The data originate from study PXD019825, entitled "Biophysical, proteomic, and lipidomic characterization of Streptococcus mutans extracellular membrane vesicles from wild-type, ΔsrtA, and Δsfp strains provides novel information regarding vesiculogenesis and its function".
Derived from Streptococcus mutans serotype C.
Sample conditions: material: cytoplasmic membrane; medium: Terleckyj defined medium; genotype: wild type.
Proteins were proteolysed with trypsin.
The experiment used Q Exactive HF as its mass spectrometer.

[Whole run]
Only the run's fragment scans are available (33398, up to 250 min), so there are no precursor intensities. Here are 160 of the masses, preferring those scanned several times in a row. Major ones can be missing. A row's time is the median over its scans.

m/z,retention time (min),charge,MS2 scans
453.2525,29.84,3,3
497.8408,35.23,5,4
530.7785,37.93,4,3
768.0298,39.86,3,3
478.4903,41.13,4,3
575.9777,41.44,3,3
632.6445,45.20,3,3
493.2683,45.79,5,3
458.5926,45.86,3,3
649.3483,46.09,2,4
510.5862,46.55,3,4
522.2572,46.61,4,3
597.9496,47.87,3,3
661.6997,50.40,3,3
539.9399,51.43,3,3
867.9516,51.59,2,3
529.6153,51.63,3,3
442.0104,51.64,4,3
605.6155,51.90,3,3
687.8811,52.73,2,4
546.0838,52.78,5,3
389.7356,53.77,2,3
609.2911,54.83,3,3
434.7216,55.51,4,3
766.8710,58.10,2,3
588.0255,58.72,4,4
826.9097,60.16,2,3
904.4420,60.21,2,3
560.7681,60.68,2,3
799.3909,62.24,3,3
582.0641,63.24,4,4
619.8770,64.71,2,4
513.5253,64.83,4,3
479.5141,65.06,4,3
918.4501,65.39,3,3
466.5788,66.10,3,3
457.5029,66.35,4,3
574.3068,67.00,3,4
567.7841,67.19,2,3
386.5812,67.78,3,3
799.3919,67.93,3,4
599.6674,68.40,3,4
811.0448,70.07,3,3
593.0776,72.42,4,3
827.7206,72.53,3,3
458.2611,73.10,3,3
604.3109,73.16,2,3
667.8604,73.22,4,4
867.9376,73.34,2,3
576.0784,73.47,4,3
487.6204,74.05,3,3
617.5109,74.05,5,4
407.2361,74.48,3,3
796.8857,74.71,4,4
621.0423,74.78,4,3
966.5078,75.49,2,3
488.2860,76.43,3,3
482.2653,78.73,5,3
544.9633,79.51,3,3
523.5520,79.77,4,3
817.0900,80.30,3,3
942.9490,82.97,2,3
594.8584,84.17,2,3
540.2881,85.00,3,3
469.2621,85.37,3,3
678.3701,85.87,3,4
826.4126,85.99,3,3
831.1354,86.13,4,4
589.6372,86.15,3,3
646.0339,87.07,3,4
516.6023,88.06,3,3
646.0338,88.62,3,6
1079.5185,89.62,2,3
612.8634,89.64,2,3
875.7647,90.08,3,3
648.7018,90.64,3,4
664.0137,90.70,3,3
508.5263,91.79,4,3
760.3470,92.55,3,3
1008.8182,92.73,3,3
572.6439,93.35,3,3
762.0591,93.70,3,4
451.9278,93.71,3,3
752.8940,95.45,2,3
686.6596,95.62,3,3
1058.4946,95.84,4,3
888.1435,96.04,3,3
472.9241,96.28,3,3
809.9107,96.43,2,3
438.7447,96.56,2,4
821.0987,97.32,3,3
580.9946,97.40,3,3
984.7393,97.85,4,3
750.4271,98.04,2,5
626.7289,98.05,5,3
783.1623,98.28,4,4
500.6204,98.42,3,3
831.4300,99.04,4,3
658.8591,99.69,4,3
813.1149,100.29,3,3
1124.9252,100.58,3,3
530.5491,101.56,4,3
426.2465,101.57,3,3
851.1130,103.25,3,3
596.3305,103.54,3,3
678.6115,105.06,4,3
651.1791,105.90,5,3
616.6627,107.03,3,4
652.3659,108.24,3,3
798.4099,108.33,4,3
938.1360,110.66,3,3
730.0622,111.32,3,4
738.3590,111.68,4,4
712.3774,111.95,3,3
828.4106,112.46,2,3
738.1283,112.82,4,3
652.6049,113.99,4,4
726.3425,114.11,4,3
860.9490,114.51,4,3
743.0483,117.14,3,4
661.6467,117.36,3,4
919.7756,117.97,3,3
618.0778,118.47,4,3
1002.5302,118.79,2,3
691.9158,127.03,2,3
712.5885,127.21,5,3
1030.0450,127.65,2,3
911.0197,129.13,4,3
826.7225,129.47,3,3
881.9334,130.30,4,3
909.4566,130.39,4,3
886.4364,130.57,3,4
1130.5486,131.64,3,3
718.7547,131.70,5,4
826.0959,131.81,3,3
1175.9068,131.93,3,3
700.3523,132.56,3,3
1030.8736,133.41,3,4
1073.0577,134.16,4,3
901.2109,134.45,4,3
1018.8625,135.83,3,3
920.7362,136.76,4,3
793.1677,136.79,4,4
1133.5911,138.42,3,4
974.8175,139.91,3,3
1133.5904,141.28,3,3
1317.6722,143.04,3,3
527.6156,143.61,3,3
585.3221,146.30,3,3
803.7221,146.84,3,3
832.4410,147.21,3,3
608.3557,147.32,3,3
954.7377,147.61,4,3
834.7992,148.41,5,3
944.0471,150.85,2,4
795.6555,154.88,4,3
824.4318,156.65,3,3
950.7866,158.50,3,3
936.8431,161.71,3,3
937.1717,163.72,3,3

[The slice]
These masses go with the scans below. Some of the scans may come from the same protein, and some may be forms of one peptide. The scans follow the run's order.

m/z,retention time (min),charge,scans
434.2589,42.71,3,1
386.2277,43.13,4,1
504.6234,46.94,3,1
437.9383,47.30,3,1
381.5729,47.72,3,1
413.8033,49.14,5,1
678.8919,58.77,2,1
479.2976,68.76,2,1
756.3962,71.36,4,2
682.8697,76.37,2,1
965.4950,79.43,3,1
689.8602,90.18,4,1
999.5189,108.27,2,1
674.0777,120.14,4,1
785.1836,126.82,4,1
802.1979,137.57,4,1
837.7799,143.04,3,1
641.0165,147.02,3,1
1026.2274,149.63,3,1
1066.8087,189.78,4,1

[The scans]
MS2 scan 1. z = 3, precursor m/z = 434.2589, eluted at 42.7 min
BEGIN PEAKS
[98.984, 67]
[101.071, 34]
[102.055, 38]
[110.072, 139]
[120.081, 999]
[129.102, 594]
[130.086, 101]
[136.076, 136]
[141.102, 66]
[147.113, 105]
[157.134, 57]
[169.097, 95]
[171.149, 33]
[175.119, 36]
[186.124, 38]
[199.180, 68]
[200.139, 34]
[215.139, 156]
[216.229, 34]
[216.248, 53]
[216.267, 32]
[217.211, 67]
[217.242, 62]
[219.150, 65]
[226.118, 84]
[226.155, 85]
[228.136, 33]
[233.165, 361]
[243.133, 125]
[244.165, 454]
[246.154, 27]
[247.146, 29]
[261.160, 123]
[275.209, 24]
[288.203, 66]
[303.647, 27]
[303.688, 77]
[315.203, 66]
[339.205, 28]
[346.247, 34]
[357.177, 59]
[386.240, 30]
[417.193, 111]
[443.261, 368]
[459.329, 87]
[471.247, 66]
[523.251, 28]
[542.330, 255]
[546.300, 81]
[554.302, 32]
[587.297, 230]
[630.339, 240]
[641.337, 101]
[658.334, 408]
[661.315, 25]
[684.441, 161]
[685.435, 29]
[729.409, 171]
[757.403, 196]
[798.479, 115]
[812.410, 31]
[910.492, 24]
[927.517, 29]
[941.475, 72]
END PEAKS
Top hit: FLLENPQIAKK (confidence 99%)
Annotated peaks:
- imm Q, 101.071
- imm E, 102.055
- imm F, 120.081
- y1-H2O, 129.102
- y1-NH3, 130.086
- y1, 147.113
- a2, 233.165
- b2, 261.160
- y2, 275.209
- internal PQI, 339.205
- y3, 346.247
- internal LEN, 357.177
- y4, 459.329
- y6, 684.441
- y7, 798.479
- y8-NH3, 910.492
- y8, 927.517

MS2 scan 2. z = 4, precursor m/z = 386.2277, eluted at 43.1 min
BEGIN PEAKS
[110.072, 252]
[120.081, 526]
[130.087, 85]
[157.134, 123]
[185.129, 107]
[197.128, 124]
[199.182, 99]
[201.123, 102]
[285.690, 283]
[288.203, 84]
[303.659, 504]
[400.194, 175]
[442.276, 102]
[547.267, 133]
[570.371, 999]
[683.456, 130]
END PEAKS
Top hit: NREFQAILPIRGK (confidence 90%)
Annotated peaks:
- imm F, 120.081
- y1-NH3, 130.087
- internal AI-CO, 157.134
- internal AI, 185.129
- y5 2+, 285.690
- b3, 400.194
- b4, 547.267
- y5, 570.371
- y6, 683.456

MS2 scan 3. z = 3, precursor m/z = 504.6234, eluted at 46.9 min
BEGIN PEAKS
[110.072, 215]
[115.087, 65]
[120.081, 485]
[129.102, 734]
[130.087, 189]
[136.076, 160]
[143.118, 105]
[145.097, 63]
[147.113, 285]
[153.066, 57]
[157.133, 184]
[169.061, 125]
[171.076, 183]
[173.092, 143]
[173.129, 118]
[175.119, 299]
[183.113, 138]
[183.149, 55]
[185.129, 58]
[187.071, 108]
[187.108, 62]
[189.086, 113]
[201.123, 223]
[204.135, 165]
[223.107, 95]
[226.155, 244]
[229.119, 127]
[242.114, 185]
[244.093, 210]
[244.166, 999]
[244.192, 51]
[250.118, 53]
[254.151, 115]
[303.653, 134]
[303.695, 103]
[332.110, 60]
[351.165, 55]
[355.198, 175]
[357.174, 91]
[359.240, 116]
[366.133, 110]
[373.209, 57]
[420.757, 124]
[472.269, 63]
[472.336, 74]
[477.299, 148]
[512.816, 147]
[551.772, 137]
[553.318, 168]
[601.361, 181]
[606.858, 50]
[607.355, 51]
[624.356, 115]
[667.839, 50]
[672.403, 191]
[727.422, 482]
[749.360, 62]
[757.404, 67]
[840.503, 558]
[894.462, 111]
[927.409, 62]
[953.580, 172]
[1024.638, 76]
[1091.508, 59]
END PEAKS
Top hit: EGLSTAIIGRPNVGK (confidence 99%)
Annotated peaks:
- y1-H2O, 129.102
- y1-NH3, 130.087
- y1, 147.113
- b2-H2O, 169.061
- b2, 187.071
- y2-NH3, 187.108
- y2, 204.135
- internal LSTA, 373.209
- y8 2+, 420.757
- y9 2+, 477.299
- y10 2+, 512.816
- y12 2+, 606.858
- y12 2+ isotope, 607.355
- y7, 727.422
- y8, 840.503

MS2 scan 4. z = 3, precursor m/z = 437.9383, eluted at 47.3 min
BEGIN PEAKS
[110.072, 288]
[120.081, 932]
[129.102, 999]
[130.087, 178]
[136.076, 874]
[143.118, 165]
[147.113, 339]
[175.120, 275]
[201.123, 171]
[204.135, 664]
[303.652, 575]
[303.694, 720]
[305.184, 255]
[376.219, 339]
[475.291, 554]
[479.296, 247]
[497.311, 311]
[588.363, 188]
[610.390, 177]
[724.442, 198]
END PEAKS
Top hit: KGIPTINIVATGK (confidence 99%)
Annotated peaks:
- y1-H2O, 129.102
- y1-NH3, 130.087
- y1, 147.113
- y2, 204.135
- y3, 305.184
- y4, 376.219
- y5, 475.291
- b5-H2O, 479.296
- b5, 497.311
- y6, 588.363
- b6, 610.390
- b7, 724.442

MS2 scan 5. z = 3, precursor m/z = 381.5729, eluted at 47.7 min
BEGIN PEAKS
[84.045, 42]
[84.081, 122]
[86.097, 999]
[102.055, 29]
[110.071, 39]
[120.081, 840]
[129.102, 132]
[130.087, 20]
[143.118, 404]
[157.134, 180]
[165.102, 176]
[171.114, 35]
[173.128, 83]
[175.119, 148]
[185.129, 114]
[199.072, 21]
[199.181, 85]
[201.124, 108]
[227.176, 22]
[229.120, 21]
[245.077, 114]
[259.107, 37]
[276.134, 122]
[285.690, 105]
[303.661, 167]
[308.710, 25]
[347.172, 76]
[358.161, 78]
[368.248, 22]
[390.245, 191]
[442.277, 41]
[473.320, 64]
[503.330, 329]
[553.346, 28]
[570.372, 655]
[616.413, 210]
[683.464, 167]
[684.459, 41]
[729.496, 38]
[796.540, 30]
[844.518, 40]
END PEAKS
Top hit: FQAILPLRGK (confidence 50%) / FQAILPIRGK (confidence 50%)
Annotated peaks under the best match:
- imm Q-NH3, 84.045
- imm K-NH3, 84.081
- imm L/I, 86.097
- imm F, 120.081
- y1-H2O, 129.102
- y1-NH3, 130.087
- internal AI-CO, 157.134
- internal AI, 185.129
- internal IL-CO, 199.181
- internal IL, 227.176
- b2-NH3, 259.107
- b2, 276.134
- y5 2+, 285.690
- b3, 347.172
- y4, 473.320
- y5-NH3, 553.346
- y5, 570.372
- y7, 796.540
Probably co-isolated: AVEDLLLSKR, 3+, precursor 381.90. Ions: b2 171.114, y1 175.119, y3 390.245, y4 503.330, y5 616.413, y6 729.496

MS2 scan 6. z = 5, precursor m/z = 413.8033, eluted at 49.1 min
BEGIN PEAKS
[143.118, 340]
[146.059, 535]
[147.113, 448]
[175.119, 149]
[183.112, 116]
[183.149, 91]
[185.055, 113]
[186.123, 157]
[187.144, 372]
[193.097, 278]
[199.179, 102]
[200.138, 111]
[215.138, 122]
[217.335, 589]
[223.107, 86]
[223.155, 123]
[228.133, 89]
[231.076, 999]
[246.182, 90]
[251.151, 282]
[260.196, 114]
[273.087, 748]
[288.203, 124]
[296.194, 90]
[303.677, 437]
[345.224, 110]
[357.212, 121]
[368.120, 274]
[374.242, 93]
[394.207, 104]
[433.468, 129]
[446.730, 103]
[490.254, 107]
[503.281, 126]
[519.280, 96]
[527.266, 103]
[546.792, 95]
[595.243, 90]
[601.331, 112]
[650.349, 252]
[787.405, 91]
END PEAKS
Top hit: NGYDDHINVHLHFEQVK (confidence 90%)
Annotated peaks:
- y1, 147.113
- y2, 246.182
- y3-NH3, 357.212
- y3, 374.242
- y6 2+, 394.207
- y4, 503.281
- y8 2+, 519.280
- y5, 650.349
- y6, 787.405

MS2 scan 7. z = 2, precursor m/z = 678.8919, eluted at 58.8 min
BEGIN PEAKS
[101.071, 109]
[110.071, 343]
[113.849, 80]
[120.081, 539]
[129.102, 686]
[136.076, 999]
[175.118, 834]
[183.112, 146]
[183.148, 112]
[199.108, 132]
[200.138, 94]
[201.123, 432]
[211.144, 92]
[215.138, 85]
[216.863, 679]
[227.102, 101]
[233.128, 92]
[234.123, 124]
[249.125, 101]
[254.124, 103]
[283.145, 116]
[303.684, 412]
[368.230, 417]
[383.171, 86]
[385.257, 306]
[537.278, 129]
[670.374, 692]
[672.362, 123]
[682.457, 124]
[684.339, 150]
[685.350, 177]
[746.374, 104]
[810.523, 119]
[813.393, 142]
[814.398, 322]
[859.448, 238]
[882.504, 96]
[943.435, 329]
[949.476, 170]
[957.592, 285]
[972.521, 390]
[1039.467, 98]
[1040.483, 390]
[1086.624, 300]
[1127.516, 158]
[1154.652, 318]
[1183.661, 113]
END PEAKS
Top hit: NREFQAILPIR (confidence 99%)
Annotated peaks:
- imm Q, 101.071
- imm F, 120.081
- y1, 175.118
- b2-NH3, 254.124
- y3-NH3, 368.230
- b3-NH3, 383.171
- y3, 385.257
- precursor-NH3 2+, 670.374
- y6, 682.457
- y7, 810.523
- b7, 859.448
- y8, 957.592
- b8, 972.521
- y9, 1086.624

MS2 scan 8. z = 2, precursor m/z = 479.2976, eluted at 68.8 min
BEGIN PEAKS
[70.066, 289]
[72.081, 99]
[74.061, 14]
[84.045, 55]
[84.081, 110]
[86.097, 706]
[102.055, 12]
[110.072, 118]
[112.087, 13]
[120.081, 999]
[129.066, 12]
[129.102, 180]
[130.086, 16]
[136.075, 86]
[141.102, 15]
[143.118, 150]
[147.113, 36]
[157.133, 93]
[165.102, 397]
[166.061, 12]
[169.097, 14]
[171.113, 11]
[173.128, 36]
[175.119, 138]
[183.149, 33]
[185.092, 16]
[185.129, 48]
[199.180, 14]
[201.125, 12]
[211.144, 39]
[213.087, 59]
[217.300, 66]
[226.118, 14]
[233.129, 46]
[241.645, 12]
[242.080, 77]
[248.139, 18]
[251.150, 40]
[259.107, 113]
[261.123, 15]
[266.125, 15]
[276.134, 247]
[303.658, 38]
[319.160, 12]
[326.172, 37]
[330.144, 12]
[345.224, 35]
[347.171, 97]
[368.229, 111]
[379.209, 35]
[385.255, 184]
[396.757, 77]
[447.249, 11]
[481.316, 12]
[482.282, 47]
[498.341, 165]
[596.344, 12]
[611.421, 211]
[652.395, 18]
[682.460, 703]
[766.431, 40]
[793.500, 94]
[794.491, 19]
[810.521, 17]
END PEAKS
Top hit: FQAILPLR (confidence 50%) / FQAILPIR (confidence 50%)
Annotated peaks under the best match:
- imm P, 70.066
- imm Q-NH3, 84.045
- imm L/I, 86.097
- imm R-NH3, 112.087
- imm F, 120.081
- internal AI-CO, 157.133
- y1, 175.119
- internal LP-CO, 183.149
- internal AI, 185.129
- internal LP, 211.144
- a2, 248.139
- b2-NH3, 259.107
- b2, 276.134
- b3-NH3, 330.144
- b3, 347.171
- y3-NH3, 368.229
- y3, 385.255
- y4-NH3, 481.316
- y4, 498.341
- y5, 611.421
- y6, 682.460
- y7, 810.521

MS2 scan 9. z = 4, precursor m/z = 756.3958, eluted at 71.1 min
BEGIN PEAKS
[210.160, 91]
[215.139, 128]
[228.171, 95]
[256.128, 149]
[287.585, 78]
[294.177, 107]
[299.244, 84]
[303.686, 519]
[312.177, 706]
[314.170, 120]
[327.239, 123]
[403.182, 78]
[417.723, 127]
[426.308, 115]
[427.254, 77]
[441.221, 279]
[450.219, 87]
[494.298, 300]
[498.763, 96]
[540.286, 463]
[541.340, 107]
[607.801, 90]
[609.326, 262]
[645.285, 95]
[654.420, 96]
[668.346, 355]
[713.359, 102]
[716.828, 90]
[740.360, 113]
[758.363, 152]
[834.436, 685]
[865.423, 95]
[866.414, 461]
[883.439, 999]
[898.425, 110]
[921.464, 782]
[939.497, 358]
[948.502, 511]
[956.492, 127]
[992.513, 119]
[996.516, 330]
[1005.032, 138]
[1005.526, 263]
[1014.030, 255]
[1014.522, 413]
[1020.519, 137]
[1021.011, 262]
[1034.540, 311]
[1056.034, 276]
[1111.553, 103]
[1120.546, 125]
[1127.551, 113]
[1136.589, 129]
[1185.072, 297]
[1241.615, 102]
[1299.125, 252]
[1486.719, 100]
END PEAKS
Top hit: KVVVDLEEAQTERPTISMIQSQVEHR (confidence 99%)
Annotated peaks:
- b2-H2O, 210.160
- internal TI, 215.139
- b2, 228.171
- a3, 299.244
- y2, 312.177
- internal VVD, 314.170
- b3, 327.239
- b4, 426.308
- internal VVDL, 427.254
- y3, 441.221
- y8 2+, 498.763
- y4, 540.286
- b5, 541.340
- y10 2+, 607.801
- b6, 654.420
- y5, 668.346
- y7-H2O, 865.423
- y22 3+, 866.414
- y7, 883.439
- b17-H2O 2+, 939.497
- b17 2+, 948.502
- y16 2+, 956.492
- y8, 996.516
- b18-H2O 2+, 1005.032
- b18-NH3 2+, 1005.526
- b18 2+, 1014.030
- b18 2+ isotope, 1014.522
- y17 2+, 1020.519
- y18 2+, 1056.034
- y19-H2O 2+, 1111.553
- y19 2+, 1120.546
- y9, 1127.551
- y20 2+, 1185.072
- y21 2+, 1241.615
- y22 2+, 1299.125

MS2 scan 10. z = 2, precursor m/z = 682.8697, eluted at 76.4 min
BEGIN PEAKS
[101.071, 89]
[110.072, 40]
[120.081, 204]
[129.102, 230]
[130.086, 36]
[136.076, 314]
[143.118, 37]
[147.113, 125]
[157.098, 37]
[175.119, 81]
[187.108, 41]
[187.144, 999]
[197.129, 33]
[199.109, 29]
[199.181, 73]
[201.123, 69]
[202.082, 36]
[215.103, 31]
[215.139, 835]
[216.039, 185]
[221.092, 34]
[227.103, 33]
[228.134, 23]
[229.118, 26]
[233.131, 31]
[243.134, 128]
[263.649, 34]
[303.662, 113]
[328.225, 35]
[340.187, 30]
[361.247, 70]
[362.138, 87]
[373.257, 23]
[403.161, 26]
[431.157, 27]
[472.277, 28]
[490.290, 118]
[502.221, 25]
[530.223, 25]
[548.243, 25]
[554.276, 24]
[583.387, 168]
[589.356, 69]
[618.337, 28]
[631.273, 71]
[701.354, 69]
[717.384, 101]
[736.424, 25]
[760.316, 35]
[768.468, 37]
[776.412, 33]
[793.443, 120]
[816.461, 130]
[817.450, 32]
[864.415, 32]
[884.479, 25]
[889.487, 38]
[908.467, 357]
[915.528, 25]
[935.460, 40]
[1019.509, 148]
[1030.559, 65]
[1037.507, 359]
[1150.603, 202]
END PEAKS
Top hit: TLIEN[Deamidated]GFVETIK (confidence 99%)
Annotated peaks:
- imm F, 120.081
- y1-H2O, 129.102
- y1-NH3, 130.086
- y1, 147.113
- a2, 187.144
- b2-H2O, 197.129
- internal VE-CO, 201.123
- b2, 215.139
- internal VE, 229.118
- internal IE, 243.134
- b3, 328.225
- y3, 361.247
- y4-H2O, 472.277
- y4, 490.290
- b5-H2O, 554.276
- y5, 589.356
- y6, 736.424
- y7-NH3, 776.412
- y7, 793.443
- y8, 908.467
- y9-H2O, 1019.509
- y9, 1037.507
- y10, 1150.603

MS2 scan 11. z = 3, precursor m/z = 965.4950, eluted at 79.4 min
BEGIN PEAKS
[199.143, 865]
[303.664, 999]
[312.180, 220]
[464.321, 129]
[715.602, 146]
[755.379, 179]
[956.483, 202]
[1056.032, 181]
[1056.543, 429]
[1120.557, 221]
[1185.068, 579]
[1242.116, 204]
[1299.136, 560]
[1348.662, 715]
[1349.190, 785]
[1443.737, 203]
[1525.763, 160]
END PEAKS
Compared with scan 9, the neutral mass is about 128.09 Da lighter. The peaks in common include scan 9's y2, y16 2+, y18 2+, y19 2+, y20 2+ and y22 2+. Moved by the same mass: that scan's b3 to 199.143 (b2 here).
Top hit: VVVDLEEAQTERPTISMIQSQVEHR (confidence 90%)
Annotated peaks:
- b2, 199.143
- y2, 312.180
- y6, 755.379
- y16 2+, 956.483
- y18 2+, 1056.032
- y18 2+ isotope, 1056.543
- y19 2+, 1120.557
- y20 2+, 1185.068
- y22 2+, 1299.136
- y23 2+, 1348.662
- y13, 1525.763

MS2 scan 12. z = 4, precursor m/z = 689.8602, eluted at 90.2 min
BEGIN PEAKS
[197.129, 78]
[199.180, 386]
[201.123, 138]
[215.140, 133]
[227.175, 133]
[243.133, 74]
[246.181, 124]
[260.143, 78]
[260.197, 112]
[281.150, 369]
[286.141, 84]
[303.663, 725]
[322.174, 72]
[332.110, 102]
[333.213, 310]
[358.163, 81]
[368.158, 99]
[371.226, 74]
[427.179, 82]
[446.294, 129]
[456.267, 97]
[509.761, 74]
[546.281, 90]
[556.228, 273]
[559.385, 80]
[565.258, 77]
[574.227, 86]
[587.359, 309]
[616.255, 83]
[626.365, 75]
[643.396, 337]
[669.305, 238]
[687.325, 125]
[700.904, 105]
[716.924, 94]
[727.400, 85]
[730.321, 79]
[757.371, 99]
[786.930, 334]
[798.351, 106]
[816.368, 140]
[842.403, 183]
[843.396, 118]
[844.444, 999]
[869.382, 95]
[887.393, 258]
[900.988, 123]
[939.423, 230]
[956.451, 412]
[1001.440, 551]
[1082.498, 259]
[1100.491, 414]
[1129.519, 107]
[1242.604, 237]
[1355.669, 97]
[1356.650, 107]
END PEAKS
Top hit: ILKENEDNLN[Deamidated]GDDVREGLTAIISVK (confidence 90%)
Annotated peaks:
- a2, 199.180
- y4-NH3 2+, 215.140
- b2, 227.175
- y2, 246.181
- internal LN[Deamidated]G, 286.141
- y3, 333.213
- internal LKE, 371.226
- y4, 446.294
- y5, 559.385
- y12 2+, 643.396
- y13 2+, 700.904
- b6, 727.400
- y15 2+, 786.930
- y16 2+, 844.444
- y17 2+, 900.988
- b8, 956.451
- b12, 1356.650

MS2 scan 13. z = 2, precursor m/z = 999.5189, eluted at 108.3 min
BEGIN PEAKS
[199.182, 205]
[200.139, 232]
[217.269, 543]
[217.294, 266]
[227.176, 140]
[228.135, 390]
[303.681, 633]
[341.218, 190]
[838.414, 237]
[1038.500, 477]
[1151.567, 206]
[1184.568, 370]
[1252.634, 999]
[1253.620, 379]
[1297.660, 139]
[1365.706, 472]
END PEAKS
Top hit: LLDAGYITIAEHYISYR (confidence 90%)
Annotated peaks:
- a2, 199.182
- b2, 227.176
- y6, 838.414
- y8, 1038.500
- y9, 1151.567
- y10, 1252.634
- b12, 1297.660
- y11, 1365.706

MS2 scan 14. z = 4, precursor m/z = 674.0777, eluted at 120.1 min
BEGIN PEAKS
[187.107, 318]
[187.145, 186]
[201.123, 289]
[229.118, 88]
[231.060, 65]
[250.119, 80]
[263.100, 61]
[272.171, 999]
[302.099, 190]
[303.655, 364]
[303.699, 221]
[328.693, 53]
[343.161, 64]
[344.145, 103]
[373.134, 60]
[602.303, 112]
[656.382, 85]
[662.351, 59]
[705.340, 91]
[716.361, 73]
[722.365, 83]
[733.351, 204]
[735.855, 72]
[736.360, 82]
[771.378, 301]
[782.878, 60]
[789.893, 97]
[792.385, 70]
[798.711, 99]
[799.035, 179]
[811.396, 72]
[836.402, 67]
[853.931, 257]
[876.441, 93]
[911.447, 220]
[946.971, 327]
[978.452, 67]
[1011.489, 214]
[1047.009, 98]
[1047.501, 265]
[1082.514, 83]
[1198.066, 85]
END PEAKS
Top hit: VSLDDAAEADKIFDMLMGDRVEPR (confidence 99%)
Annotated peaks:
- b2, 187.107
- internal SL, 201.123
- internal LD, 229.118
- internal DD, 231.060
- internal FD, 263.100
- y2, 272.171
- internal DDA, 302.099
- y5 2+, 328.693
- internal AAEA, 343.161
- internal LDD, 344.145
- internal DDAA, 373.134
- y10 2+, 602.303
- y5, 656.382
- y12 2+, 733.351
- y13 2+, 789.893
- y21 3+, 798.711
- y7-NH3, 811.396
- y22 3+, 836.402
- y14 2+, 853.931
- y15 2+, 911.447
- y16 2+, 946.971
- y17 2+, 1011.489
- y18 2+, 1047.009
- y19 2+, 1082.514

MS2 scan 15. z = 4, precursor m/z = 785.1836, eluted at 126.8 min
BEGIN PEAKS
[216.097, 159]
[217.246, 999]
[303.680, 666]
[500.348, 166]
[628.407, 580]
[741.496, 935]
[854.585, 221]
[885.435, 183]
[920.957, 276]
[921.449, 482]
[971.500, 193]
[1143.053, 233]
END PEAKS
Top hit: TFTREDVIEINTHGGVAVTNEILQLVLR (confidence 60%)
Annotated peaks:
- internal NT, 216.097
- y4, 500.348
- y5, 628.407
- y6, 741.496
- y7, 854.585
- b16 2+, 885.435
- b17 2+, 920.957

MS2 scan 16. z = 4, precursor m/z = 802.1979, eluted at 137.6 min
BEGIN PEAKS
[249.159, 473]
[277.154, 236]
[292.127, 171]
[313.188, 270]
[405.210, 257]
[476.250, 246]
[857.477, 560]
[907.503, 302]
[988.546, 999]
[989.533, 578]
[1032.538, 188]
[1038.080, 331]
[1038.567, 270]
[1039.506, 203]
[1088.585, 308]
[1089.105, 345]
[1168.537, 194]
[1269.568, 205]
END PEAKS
Top hit: IYQAILGAAQTVYVLDDALRQDLAQVTKK as its M+1 isotope (confidence 90%)
Annotated peaks:
- a2, 249.159
- b2, 277.154
- internal YQ, 292.127
- internal QAI, 313.188
- b3, 405.210
- b4, 476.250
- y15 2+, 857.477
- y17 2+, 988.546
- y18 2+, 1038.080
- y19 2+, 1088.585

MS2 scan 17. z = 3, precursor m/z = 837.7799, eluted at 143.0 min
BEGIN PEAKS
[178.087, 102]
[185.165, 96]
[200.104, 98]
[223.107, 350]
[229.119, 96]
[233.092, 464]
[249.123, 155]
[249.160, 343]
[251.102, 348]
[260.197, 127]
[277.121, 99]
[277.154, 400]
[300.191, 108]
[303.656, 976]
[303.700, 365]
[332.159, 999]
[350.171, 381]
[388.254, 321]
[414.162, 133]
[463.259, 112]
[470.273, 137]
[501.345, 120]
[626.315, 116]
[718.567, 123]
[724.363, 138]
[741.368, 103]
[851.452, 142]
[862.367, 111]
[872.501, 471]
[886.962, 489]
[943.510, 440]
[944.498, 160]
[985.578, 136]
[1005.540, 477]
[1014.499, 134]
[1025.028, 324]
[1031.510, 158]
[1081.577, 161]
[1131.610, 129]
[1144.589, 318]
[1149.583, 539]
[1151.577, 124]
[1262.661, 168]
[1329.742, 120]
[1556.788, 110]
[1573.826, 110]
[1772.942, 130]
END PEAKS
Top hit: YSVLYIAQDETDKIIEEIGALK (confidence 99%)
Annotated peaks:
- internal AQ, 200.104
- a2, 223.107
- b2-H2O, 233.092
- internal LY-CO, 249.160
- b2, 251.102
- y2, 260.197
- internal LY, 277.154
- internal SVL, 300.191
- b3-H2O, 332.159
- b3, 350.171
- y4, 388.254
- b4, 463.259
- y5, 501.345
- b5, 626.315
- y15 2+, 851.452
- y8, 872.501
- y16 2+, 886.962
- y17 2+, 943.510
- y9, 985.578
- y18 2+, 1025.028
- y19 2+, 1081.577
- y12, 1329.742
- y14-NH3, 1556.788
- y14, 1573.826
- y16, 1772.942

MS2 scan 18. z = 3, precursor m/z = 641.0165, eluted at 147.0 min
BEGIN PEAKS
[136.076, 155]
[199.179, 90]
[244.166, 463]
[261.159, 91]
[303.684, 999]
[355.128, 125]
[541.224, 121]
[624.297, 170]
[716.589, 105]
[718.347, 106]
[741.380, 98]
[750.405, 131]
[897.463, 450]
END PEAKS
Top hit: EGADVLGVVAIFTYELPK (confidence 60%)
Annotated peaks:
- imm Y, 136.076
- y2, 244.166
- internal IF, 261.159
- b4-H2O, 355.128
- b7-H2O, 624.297
- b8, 741.380
- y6, 750.405
- y7, 897.463

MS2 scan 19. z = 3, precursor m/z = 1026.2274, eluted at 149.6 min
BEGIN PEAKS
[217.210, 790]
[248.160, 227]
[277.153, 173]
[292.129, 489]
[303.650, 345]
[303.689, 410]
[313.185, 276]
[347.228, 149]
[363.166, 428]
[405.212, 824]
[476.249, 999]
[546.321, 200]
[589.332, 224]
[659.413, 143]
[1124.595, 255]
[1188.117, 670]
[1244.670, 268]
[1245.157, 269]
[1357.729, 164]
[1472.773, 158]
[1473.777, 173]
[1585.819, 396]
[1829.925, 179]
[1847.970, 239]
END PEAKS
Top hit: IYQAILGAAQTVYVLDDALRQDLAQVTK (confidence 90%)
Annotated peaks:
- y2, 248.160
- b2, 277.153
- internal YQ, 292.129
- internal QAI, 313.185
- y3, 347.228
- internal YQA, 363.166
- b3, 405.212
- b4, 476.249
- y5, 546.321
- b5, 589.332
- y6, 659.413
- y22 2+, 1188.117
- y23 2+, 1244.670
- y12, 1357.729
- y13, 1472.773
- y27-NH3 2+, 1473.777
- y16, 1847.970

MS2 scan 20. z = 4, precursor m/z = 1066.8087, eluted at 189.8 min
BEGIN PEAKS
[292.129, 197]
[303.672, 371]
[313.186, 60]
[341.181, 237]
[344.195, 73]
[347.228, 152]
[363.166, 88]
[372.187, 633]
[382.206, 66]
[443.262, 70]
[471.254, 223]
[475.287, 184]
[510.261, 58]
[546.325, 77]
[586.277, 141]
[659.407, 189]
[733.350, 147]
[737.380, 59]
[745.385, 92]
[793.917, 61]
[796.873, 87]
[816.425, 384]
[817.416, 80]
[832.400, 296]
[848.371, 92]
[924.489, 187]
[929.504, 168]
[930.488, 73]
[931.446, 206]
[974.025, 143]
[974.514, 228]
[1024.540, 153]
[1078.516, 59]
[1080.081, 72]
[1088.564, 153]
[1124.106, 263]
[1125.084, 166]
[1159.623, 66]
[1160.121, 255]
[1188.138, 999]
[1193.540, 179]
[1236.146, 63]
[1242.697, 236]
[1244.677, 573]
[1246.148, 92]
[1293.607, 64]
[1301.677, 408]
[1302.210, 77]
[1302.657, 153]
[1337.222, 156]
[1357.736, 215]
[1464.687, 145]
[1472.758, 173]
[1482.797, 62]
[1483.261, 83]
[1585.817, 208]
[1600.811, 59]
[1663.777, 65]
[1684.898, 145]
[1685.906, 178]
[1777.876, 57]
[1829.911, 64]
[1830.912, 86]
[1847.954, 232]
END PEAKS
Against scan 19, this peptide measures about 1187.55 Da heavier. Recurring here: that scan's y3, y5, y6, y12, y13, y16, y22 2+ and y23 2+. Shifted by that mass: that scan's b2 to 1464.687 (b13 here), b4 to 1663.777 (b15 here).
Top hit: SGQVVDFDPDKIYQAILGAAQTVYVLDDALRQDLAQVTK (confidence 99%)
Annotated peaks:
- internal YQ, 292.129
- internal QAI, 313.186
- internal PDK, 341.181
- y3, 347.228
- internal YQA, 363.166
- b4, 372.187
- a5, 443.262
- b5, 471.254
- y4, 475.287
- y5, 546.325
- b6, 586.277
- y6, 659.407
- b7, 733.350
- internal PDKIYQ, 745.385
- b14 2+, 796.873
- b15 2+, 832.400
- b8, 848.371
- y16 2+, 924.489
- y17 2+, 974.025
- y18 2+, 1024.540
- y19-NH3 2+, 1080.081
- y19 2+, 1088.564
- y20 2+, 1124.106
- y21 2+, 1159.623
- y22 2+, 1188.138
- y23-NH3 2+, 1236.146
- y11, 1242.697
- y23 2+, 1244.677
- y12, 1357.736
- b13, 1464.687
- y13, 1472.758
- y14, 1585.817
- b15, 1663.777
- y15, 1684.898
- y15 isotope, 1685.906
- y16, 1847.954

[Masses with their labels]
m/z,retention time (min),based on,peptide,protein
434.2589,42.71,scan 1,FLLENPQIAKK,gyrB
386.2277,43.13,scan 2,NREFQAILPIRGK,gyrB
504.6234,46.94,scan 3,EGLSTAIIGRPNVGK,mnmE
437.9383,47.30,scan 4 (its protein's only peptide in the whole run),KGIPTINIVATGK,srlE (rests on one peptide)
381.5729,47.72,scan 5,FQAILPLRGK (I or L uncertain),gyrB
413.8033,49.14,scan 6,NGYDDHINVHLHFEQVK,ATP-cone domain-containing protein (A0AAX1K463)
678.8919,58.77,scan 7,NREFQAILPIR,gyrB
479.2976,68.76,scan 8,FQAILPLR (I or L uncertain),gyrB
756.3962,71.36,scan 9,KVVVDLEEAQTERPTISMIQSQVEHR,ATP-cone domain-containing protein (A0AAX1K463)
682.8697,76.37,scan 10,TLIEN[Deamidated]GFVETIK,pyrE
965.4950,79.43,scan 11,VVVDLEEAQTERPTISMIQSQVEHR,ATP-cone domain-containing protein (A0AAX1K463)
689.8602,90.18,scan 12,ILKENEDNLN[Deamidated]GDDVREGLTAIISVK,gyrB
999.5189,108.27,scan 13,LLDAGYITIAEHYISYR,ATP-cone domain-containing protein (A0AAX1K463)
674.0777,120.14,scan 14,VSLDDAAEADKIFDMLMGDRVEPR,gyrB
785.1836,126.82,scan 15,TFTREDVIEINTHGGVAVTNEILQLVLR (uncertain),"mnmE, if the peptide is right"
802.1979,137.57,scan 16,IYQAILGAAQTVYVLDDALRQDLAQVTKK as its M+1 isotope,ATP-cone domain-containing protein (A0AAX1K463)
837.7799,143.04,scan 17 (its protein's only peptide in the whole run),YSVLYIAQDETDKIIEEIGALK,SMU_1670c (rests on one peptide)
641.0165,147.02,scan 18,EGADVLGVVAIFTYELPK (uncertain),"pyrE, if the peptide is right"
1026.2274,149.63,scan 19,IYQAILGAAQTVYVLDDALRQDLAQVTK,ATP-cone domain-containing protein (A0AAX1K463)
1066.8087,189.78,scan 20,SGQVVDFDPDKIYQAILGAAQTVYVLDDALRQDLAQVTK,ATP-cone domain-containing protein (A0AAX1K463)

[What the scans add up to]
- Scans 1, 2, 5, 7, 8, 12 and 14: 7 peptides of DNA gyrase subunit B (gyrB, A0AAX1K3A2). These scans cover residues 313-337, 371-381, 448-460 and 612-635 of its 650 residues.
- Scans 6, 9, 11, 13, 16, 19 and 20: 7 peptides of ATP-cone domain-containing protein (IGS65_003270, A0AAX1K463). These scans cover residues 7-88 and 96-112 of its 112 residues.